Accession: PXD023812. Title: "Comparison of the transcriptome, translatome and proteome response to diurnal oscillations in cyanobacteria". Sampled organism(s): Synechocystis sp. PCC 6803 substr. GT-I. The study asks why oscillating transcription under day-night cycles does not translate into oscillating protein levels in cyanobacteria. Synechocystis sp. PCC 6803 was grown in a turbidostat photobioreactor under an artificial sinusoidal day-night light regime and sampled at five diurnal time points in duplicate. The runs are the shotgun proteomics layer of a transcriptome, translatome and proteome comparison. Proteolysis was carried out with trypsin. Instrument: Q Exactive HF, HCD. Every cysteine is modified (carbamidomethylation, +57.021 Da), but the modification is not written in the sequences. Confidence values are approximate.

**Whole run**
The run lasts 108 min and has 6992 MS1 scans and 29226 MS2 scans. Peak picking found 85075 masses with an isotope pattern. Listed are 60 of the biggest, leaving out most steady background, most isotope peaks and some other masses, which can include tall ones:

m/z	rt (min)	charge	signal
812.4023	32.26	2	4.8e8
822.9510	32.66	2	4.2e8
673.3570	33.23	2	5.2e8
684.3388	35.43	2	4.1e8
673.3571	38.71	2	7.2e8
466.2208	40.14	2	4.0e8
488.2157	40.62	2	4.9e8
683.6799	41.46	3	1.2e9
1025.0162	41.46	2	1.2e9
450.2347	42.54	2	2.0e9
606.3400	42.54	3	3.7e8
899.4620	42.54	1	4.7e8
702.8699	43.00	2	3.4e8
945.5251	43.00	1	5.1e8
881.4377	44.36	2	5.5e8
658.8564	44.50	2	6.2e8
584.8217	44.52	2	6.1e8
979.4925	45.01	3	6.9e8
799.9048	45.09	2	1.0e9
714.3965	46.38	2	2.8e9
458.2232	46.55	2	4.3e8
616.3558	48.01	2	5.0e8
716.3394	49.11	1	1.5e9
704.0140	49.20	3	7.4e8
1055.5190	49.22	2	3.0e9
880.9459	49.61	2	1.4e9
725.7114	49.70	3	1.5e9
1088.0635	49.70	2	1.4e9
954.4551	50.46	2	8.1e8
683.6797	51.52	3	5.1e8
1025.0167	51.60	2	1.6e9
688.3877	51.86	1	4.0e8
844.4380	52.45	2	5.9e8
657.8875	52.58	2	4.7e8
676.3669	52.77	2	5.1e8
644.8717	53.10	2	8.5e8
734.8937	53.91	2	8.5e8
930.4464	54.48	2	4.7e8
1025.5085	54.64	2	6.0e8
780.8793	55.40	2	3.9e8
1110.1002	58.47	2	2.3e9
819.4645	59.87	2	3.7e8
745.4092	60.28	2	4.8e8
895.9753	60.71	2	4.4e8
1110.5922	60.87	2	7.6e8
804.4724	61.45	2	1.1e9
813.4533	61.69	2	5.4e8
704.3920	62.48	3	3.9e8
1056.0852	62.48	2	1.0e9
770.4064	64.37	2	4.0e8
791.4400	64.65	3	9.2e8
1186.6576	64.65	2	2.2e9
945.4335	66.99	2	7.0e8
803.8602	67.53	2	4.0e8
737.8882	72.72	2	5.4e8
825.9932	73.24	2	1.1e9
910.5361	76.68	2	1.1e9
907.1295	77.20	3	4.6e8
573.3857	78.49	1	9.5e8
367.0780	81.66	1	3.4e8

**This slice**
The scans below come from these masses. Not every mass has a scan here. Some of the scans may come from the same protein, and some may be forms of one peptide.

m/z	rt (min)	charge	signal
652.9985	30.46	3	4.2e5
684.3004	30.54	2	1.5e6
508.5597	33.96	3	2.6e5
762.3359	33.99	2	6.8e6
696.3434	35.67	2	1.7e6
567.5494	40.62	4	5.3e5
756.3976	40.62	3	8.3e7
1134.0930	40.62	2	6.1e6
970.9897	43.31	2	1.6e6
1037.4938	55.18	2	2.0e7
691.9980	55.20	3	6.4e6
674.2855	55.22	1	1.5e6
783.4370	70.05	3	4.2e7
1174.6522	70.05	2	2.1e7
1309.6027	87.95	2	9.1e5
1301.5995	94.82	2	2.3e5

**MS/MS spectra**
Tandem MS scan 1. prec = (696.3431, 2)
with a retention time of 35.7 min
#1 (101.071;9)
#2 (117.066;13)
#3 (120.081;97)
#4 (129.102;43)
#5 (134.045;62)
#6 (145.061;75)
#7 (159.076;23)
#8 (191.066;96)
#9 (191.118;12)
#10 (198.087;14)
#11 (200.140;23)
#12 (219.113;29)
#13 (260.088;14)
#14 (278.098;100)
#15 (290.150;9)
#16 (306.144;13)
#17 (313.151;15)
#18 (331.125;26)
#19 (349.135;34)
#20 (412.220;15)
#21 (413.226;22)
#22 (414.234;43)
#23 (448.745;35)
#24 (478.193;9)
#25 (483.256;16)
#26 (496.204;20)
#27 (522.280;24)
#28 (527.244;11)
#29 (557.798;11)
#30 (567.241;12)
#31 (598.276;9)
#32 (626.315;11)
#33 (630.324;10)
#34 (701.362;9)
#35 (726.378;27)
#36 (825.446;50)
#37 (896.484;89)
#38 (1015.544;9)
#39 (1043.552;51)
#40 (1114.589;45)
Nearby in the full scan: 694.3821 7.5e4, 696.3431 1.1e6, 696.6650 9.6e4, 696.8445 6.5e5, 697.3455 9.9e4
Peptide call: AKVDPSQVAFASGD
Estimated confidence: secure
Lower-ranked matches: none close
Peak assignments:
278.098	y3
120.081	imm(F)
191.066	y2
896.484	b9
145.061	int. SG
134.045	y1
1043.552	b10
825.446	b8
1114.589	b11
414.234	b4
448.745	b9(2+)
349.135	y4
219.113	int. AF
726.378	b7
331.125	y4-H2O
522.280	b10(2+)
200.140	b2
159.076	int. AS
413.226	b8(2+)
496.204	y5
483.256	int. PSQVA
313.151	int. PSQ
412.220	int. PSQV
260.088	y3-H2O
306.144	int. FAS
117.066	int. SG-CO
567.241	y6
191.118	int. AF-CO
557.798	b11(2+)
630.324	int. PSQVAF
478.193	y5-H2O
290.150	int. AFA
101.071	imm(Q)

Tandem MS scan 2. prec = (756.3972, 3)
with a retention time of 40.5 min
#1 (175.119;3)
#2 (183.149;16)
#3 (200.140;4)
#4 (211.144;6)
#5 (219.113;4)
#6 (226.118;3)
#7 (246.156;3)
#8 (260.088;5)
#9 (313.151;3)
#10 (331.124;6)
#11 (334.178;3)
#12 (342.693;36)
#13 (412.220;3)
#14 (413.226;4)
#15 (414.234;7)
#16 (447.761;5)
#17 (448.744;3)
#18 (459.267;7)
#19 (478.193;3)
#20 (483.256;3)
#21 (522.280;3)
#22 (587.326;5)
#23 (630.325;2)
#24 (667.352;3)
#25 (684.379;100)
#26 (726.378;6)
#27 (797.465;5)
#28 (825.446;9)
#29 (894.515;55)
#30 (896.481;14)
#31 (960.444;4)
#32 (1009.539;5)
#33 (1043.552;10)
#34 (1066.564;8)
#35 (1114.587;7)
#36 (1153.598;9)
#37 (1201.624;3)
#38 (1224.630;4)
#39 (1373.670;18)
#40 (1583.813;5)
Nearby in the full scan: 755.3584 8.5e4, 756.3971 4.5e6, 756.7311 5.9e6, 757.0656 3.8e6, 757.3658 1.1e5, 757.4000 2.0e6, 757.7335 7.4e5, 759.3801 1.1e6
Compared with scan 1, the neutral mass is about 875.50 Da heavier. The peaks in common include scan 1's b7, b8, b8(2+), b9, b9(2+), b10, b10(2+) and b11. Moved by the same mass: scan 1's y1 to 1009.539 (y9 here), y2 to 1066.564 (y10 here), y3 to 1153.598 (y11 here), y4 to 1224.630 (y12 here).
Peptide call: AKVDPSQVAFASGDPIPQNVAR
Estimated confidence: secure
Lower-ranked matches: none close
Peak assignments:
684.379	y6
894.515	y8
342.693	y6(2+)
1373.670	b14
183.149	int. PI-CO
896.481	b9
1043.552	b10
825.446	b8
1153.598	y11
1066.564	y10
414.234	b4
459.267	y4
1114.587	b11
726.378	b7
211.144	int. PI
331.124	int. ASGD
1009.539	y9
1583.813	b16
447.761	y8(2+)
797.465	y7
260.088	int. SGD
587.326	y5
1224.630	y12
219.113	int. AF
200.140	b2
413.226	b8(2+)
412.220	int. PSQV
448.744	b9(2+)
667.352	y6-NH3
246.156	y2
522.280	b10(2+)
226.118	int. PQ
334.178	y6-NH3(2+)
1201.624	b12
175.119	y1
313.151	int. PSQ
483.256	int. PSQVA
630.325	int. PSQVAF

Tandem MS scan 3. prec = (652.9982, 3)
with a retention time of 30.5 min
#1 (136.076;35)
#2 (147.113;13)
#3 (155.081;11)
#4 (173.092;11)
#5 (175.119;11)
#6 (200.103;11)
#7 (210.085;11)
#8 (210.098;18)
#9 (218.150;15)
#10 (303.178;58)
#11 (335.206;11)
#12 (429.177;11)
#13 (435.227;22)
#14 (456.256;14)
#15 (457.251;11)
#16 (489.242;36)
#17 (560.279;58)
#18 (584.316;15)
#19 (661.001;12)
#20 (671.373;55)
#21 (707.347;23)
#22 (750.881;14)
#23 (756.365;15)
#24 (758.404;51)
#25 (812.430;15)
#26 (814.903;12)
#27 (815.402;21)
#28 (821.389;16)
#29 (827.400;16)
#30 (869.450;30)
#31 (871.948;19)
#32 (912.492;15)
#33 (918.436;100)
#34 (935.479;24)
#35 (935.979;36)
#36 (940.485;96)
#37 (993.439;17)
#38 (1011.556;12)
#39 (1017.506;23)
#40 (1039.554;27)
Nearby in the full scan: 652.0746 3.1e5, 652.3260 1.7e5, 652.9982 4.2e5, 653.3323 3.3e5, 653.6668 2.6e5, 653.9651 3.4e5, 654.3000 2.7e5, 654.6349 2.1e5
Peptide call: LARN[Deamidated]AGIDGAVCSPQEVAK
Estimated confidence: probable
Lower-ranked matches: none close
Peak assignments:
918.436	y8
940.485	b10
671.373	y6
758.404	y7
869.450	b9
1039.554	b11
1017.506	y9
435.227	b9(2+)
812.430	b8
584.316	b6
756.365	b15(2+)
912.492	a10
218.150	y2
456.256	b4
147.113	y1
1011.556	a11

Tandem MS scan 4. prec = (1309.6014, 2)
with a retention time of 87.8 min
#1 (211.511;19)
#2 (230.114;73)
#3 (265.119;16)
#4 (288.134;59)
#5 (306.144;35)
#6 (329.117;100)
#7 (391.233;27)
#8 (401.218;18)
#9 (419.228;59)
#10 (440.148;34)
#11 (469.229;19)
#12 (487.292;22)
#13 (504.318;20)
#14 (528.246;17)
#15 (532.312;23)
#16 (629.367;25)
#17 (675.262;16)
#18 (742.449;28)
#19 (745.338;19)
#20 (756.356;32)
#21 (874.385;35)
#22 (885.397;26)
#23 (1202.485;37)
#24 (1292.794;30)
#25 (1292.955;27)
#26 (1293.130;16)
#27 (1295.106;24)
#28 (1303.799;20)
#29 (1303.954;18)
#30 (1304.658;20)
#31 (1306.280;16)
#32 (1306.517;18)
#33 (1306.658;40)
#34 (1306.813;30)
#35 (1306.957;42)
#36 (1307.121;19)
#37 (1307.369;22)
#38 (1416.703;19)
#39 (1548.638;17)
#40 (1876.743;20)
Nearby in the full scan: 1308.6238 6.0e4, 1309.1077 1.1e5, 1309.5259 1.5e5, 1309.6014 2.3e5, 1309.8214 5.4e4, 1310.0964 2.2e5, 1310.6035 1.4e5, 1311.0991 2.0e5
Peptide call: GTFILPLPEDFDAPLEEFEEYM[Oxidation]
Estimated confidence: probable
Lower-ranked matches: none close
Peak assignments:
329.117	y2
288.134	b3-H2O
419.228	b4
1202.485	y9
306.144	b3
440.148	y3-H2O
742.449	b7
391.233	a4
629.367	b6
532.312	b5
504.318	a5
1876.743	y15
745.338	int. PLEEFE
1416.703	b13
469.229	int. PLEE
401.218	b4-H2O
265.119	y2-CH4SO
675.262	int. PEDFDA

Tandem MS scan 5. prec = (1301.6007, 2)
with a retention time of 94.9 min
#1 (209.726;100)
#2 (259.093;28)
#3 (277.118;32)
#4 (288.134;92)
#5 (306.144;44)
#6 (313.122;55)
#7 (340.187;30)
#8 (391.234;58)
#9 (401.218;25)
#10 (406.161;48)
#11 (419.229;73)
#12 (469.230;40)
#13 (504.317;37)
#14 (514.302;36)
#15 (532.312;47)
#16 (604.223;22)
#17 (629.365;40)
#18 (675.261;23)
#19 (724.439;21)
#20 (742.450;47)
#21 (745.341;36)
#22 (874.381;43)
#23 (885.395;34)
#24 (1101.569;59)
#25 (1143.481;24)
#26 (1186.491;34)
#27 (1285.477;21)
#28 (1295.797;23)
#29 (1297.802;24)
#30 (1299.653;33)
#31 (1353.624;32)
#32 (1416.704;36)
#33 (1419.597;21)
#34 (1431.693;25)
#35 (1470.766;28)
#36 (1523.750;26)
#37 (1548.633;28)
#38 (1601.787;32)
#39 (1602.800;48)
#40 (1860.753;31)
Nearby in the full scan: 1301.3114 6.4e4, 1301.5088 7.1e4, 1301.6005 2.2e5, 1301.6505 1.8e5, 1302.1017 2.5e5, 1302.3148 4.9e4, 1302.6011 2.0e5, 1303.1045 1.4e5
Against scan 4, this peptide measures about 16.00 Da lighter. Shared peaks include that scan's b3, b4, b5, b6, b7 and b13. Shifted by that mass: that scan's y2 to 313.122, y9 to 1186.491, y15 to 1860.753.
Peptide call: GTFILPLPEDFDAPLEEFEEYM
Estimated confidence: probable
Lower-ranked matches: none close
Peak assignments:
288.134	b3-H2O
419.229	b4
391.234	a4
313.122	y2
406.161	int. EEF
742.450	b7
532.312	b5
306.144	b3
469.230	int. PLEE
629.365	b6
504.317	a5
1416.704	b13
745.341	int. PLEEFE
514.302	b5-H2O
1186.491	y9
1860.753	y15
340.187	int. LPE
401.218	b4-H2O
675.261	int. PEDFDA
604.223	int. PEDFD
724.439	b7-H2O

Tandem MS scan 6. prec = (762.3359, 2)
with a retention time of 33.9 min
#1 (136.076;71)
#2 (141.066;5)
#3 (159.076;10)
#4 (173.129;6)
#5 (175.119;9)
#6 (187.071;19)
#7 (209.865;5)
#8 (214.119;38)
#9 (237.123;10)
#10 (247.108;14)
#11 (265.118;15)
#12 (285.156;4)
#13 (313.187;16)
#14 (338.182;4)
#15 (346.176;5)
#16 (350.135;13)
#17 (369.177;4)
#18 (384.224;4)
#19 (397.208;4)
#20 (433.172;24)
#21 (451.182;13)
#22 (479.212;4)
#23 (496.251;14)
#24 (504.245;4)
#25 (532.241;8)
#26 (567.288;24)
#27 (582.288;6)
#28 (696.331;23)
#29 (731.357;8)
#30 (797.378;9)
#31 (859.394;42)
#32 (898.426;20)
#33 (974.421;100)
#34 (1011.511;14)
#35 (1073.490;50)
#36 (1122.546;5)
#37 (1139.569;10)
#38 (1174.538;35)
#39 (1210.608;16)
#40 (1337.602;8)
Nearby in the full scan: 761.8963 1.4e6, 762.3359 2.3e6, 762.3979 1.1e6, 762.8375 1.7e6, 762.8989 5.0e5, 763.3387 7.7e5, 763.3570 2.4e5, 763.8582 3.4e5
Peptide call: GEYTVDYEAGTYR
Estimated confidence: secure
Lower-ranked matches: none close
Peak assignments:
974.421	y8
136.076	imm(Y)
1073.490	y9
859.394	y7
1174.538	y10
433.172	b4-H2O
567.288	y5
696.331	y6
187.071	b2
265.118	int. YT
496.251	y4
247.108	int. YT-H2O
451.182	b4
350.135	b3
237.123	int. YT-CO
159.076	a2
175.119	y1
1337.602	y11
532.241	b5-H2O
479.212	int. YTVD
338.182	y2
Another precursor seems to contribute: VNVAQLTSQGQSYK/2 at m/z 761.90, with b2 214.119, b3 313.187, b4 384.224, y3 397.208, y5 582.288, y7 797.378, y8 898.426, y9 1011.511, y10 1139.569, y11 1210.608

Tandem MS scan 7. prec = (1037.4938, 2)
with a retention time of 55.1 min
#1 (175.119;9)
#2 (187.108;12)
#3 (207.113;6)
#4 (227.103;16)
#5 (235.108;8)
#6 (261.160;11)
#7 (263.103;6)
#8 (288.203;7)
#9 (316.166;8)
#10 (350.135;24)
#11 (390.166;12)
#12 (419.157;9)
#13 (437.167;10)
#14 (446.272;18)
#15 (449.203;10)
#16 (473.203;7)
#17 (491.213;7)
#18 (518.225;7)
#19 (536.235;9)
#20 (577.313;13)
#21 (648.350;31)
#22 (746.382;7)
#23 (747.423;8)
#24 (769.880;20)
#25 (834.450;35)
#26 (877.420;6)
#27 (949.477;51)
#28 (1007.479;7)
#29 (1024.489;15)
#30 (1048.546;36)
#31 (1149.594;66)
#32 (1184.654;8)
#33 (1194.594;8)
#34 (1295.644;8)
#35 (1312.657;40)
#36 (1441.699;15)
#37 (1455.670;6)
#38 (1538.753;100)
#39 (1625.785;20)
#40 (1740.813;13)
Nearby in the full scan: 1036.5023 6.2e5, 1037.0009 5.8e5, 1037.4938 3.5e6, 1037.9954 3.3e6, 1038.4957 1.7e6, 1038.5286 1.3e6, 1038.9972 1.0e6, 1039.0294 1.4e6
Peptide call: VSFDSPEYTVDSVAMGTLR
Estimated confidence: secure
Lower-ranked matches: none close
Peak assignments:
1538.753	y14
1149.594	y11
949.477	y9
1312.657	y12
1048.546	y10
834.450	y8
648.350	y6
350.135	int. SFD
1625.785	y15
769.880	y14(2+)
446.272	y4
227.103	int. PE
1441.699	y13
577.313	y5
1740.813	y16
390.166	int. PEY
187.108	b2
437.167	int. SFDS
449.203	b4
175.119	y1
536.235	b5
235.108	int. SF
747.423	y7
316.166	b3-H2O
518.225	b5-H2O
288.203	y2
491.213	int. PEYT
263.103	int. FD
207.113	int. SF-CO

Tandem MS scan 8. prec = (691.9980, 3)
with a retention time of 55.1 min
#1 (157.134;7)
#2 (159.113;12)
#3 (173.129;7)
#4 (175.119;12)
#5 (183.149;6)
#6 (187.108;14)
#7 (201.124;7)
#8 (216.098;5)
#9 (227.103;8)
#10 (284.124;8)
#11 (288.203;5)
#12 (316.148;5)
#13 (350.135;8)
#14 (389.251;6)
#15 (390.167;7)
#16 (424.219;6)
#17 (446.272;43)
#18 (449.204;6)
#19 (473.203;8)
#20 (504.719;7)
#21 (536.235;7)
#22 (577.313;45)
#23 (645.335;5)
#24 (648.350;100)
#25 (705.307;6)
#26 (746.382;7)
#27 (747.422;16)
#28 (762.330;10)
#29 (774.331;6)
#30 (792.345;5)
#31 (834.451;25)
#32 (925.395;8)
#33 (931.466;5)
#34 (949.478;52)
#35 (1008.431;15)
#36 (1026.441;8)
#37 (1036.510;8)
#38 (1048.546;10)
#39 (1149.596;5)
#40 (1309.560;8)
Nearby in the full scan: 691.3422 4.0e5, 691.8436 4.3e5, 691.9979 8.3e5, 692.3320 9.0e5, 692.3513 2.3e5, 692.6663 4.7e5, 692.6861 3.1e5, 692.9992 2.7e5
The same neutral mass as scan 7, at another charge and at about the same time. The peaks in common include scan 7's y4, y5, y6, y7, y8, y9, y10 and y11.
Peptide call: VSFDSPEYTVDSVAMGTLR
Estimated confidence: secure
Lower-ranked matches: none close
Peak assignments:
648.350	y6
949.478	y9
577.313	y5
446.272	y4
834.451	y8
747.422	y7
1008.431	b9-H2O
187.108	b2
175.119	y1
159.113	a2
1048.546	y10
762.330	b7
227.103	int. PE
1309.560	b12-H2O
1026.441	b9
350.135	int. SFD
925.395	b8
173.129	int. TV-CO
390.167	int. PEY
201.124	int. TV
536.235	b5
705.307	int. PEYTVD
389.251	y3
449.204	b4
1149.596	y11
288.203	y2
931.466	y9-H2O
316.148	int. TVD

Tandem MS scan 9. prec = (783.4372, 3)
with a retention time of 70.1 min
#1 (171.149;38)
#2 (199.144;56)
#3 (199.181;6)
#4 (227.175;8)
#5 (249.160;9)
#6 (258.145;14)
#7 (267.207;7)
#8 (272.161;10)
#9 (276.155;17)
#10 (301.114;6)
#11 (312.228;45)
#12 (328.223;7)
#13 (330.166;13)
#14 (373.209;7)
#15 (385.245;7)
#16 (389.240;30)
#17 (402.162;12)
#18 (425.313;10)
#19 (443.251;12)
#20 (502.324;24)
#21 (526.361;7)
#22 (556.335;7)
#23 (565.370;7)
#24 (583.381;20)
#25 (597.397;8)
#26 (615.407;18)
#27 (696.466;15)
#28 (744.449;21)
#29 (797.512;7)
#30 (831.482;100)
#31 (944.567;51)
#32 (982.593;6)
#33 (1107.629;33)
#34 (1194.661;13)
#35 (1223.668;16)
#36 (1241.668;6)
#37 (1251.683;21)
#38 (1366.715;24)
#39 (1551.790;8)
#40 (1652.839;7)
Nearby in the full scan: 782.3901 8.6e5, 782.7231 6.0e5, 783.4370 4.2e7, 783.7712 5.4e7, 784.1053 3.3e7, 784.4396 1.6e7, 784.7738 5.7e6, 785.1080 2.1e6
Peptide call: VVLLTGITGQDGSYLSELLLEK
Estimated confidence: secure
Lower-ranked matches: none close
Peak assignments:
831.482	y7
199.144	b2
944.567	y8
312.228	b3
171.149	a2
1107.629	y9
389.240	y3
1366.715	y12
502.324	y4
744.449	y6
1251.683	y11
583.381	b6
615.407	y5
276.155	y2
1223.668	b13-H2O
696.466	b7
258.145	y2-H2O
1194.661	y10
330.166	int. LSE
443.251	int. LSEL
402.162	int. TGQD
425.313	b4
272.161	int. LTG
1551.790	y14
597.397	y5-H2O
227.175	int. LL
373.209	int. TGIT
1652.839	y15
565.370	b6-H2O
385.245	int. LLTG
797.512	b8
328.223	int. LLT
526.361	b5
1241.668	b13
982.593	b10
301.114	int. GQD
199.181	int. LL-CO

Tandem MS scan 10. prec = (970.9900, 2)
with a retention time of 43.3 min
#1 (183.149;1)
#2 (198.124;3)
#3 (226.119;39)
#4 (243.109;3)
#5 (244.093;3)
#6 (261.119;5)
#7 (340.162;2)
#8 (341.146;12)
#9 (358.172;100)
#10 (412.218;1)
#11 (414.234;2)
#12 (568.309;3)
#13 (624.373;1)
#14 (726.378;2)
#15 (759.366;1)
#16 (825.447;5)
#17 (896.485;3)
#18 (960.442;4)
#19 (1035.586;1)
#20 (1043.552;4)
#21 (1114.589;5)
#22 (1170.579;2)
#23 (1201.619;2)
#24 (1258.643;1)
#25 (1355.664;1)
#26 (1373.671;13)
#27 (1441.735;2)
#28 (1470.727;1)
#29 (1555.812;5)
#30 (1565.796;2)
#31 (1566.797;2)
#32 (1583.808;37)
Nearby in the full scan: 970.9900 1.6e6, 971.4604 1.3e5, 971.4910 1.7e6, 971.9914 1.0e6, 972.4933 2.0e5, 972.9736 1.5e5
Against scan 2, this peptide measures about 326.20 Da lighter. The peaks in common include that scan's b7, b8, b9, b10, b11, b12, b14 and b16. Shifted by that mass: scan 2's y5 to 261.119 (y2 here), y6 to 358.172 (y3 here), y8 to 568.309 (y5 here).
Peptide call: AKVDPSQVAFASGDPIPQN
Estimated confidence: secure
Lower-ranked matches: none close
Peak assignments:
358.172	y3
226.119	int. PQ
1583.808	b16
1373.671	b14
341.146	y3-NH3
261.119	y2
1555.812	a16
825.447	b8
1114.589	b11
1043.552	b10
198.124	int. PQ-CO
896.485	b9
568.309	y5
243.109	y2-H2O
244.093	y2-NH3
414.234	b4
1566.797	b16-H2O M+1
1565.796	b16-H2O
1201.619	b12
726.378	b7
340.162	y3-H2O
1470.727	b15
412.218	int. PSQV
1258.643	b13
1355.664	b14-H2O

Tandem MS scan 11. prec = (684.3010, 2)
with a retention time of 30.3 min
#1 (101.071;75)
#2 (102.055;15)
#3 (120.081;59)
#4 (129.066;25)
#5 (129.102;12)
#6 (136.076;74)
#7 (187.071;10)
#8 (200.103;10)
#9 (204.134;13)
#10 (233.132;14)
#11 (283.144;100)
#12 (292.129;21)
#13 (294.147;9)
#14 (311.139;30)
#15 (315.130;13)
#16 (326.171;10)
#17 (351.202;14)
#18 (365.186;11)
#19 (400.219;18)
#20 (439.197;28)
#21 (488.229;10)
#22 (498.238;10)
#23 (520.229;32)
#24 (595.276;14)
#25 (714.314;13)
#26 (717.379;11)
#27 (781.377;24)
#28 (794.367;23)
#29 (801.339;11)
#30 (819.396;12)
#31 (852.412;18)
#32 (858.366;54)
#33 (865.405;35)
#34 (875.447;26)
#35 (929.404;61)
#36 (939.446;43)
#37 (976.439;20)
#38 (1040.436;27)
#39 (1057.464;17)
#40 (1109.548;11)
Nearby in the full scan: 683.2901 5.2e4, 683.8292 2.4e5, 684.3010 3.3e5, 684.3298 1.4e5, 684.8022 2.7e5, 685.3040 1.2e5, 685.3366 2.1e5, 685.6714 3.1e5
Peptide call: FYQAGSSEM[Oxidation]FGK
Estimated confidence: secure
Lower-ranked matches: none close
Peak assignments:
283.144	a2
101.071	imm(Q)
136.076	imm(Y)
929.404	y9
120.081	imm(F)
858.366	y8
865.405	y9-CH4SO
520.229	y10-H2O(2+)
311.139	b2
439.197	b3
1040.436	y10-NH3
129.066	int. AG
794.367	y8-CH4SO
292.129	int. YQ
1057.464	y10
102.055	imm(E)
351.202	y3
714.314	y6
204.134	y2
129.102	y1-H2O
801.339	y7
498.238	y4
200.103	int. QA

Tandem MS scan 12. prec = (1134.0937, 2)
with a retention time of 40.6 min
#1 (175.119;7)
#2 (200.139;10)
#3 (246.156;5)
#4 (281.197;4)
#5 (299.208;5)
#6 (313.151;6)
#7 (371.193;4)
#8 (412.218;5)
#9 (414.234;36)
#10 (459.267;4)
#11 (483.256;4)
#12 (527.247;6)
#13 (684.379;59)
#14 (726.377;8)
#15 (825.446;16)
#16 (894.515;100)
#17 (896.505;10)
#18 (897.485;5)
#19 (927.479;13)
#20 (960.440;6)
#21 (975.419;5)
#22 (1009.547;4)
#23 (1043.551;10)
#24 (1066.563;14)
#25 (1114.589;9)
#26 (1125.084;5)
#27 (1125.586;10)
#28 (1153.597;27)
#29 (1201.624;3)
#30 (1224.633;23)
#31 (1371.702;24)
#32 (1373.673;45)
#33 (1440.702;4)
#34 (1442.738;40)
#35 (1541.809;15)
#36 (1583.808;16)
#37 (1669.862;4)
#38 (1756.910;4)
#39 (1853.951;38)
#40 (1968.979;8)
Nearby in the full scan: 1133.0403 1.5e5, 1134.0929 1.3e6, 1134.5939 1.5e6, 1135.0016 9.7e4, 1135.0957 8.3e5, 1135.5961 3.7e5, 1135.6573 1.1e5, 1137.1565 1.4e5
Same neutral mass as scan 2, in a different charge state and at about the same time. Shared peaks include that scan's y2, y4, y6, y8, y9, y10, y11 and y12.
Peptide call: AKVDPSQVAFASGDPIPQNVAR
Estimated confidence: secure
Lower-ranked matches: none close
Peak assignments:
894.515	y8
684.379	y6
1373.673	b14
1442.738	y14
1853.951	y18
414.234	b4
1153.597	y11
1371.702	y13
1224.633	y12
1583.808	b16
825.446	b8
1541.809	y15
1066.563	y10
927.479	y18(2+)
1043.551	b10
1125.586	precursor-NH3(2+)
200.139	b2
1114.589	b11
1968.979	y19
726.377	b7
175.119	y1
313.151	int. PSQ
246.156	y2
412.218	int. PSQV
299.208	b3
1125.084	precursor-H2O(2+)
1009.547	y9
1669.862	y16
483.256	int. PSQVA
459.267	y4
1756.910	y17
281.197	b3-H2O
1201.624	b12

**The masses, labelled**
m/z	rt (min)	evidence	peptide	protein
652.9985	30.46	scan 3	LARN[Deamidated]AGIDGAVCSPQEVAK	pyrF
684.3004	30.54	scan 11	FYQAGSSEM[Oxidation]FGK	rfbD
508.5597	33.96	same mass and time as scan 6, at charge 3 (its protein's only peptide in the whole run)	GEYTVDYEAGTYR	Ssr0693 protein (P74793) (rests on one peptide)
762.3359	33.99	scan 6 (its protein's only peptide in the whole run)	GEYTVDYEAGTYR	Ssr0693 protein (P74793) (rests on one peptide)
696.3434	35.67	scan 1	AKVDPSQVAFASGD	Sll1873 protein (P74135)
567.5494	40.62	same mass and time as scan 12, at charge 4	AKVDPSQVAFASGDPIPQNVAR	Sll1873 protein (P74135)
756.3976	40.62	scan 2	AKVDPSQVAFASGDPIPQNVAR	Sll1873 protein (P74135)
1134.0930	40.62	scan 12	AKVDPSQVAFASGDPIPQNVAR	Sll1873 protein (P74135)
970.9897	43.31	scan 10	AKVDPSQVAFASGDPIPQN	Sll1873 protein (P74135)
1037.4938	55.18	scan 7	VSFDSPEYTVDSVAMGTLR	rfbD
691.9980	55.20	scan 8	VSFDSPEYTVDSVAMGTLR	rfbD
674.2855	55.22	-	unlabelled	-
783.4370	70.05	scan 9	VVLLTGITGQDGSYLSELLLEK	rfbD
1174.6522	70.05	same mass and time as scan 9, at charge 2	VVLLTGITGQDGSYLSELLLEK	rfbD
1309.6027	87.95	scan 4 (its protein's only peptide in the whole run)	GTFILPLPEDFDAPLEEFEEYM[Oxidation]	Ssl2138 protein (P74244) (rests on one peptide)
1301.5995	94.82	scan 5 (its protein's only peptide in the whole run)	GTFILPLPEDFDAPLEEFEEYM	Ssl2138 protein (P74244) (rests on one peptide)

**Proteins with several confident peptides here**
- Scans 1, 2, 10 and 12: 3 peptides of Sll1873 protein (sll1873, P74135). These scans cover residues 79-100 of its 121 residues.
- Scans 7, 8, 9 and 11: 3 peptides of GDP-mannose 4,6-dehydratase (rfbD, P72586). These scans cover residues 6-27, 96-114 and 132-143 of its 362 residues.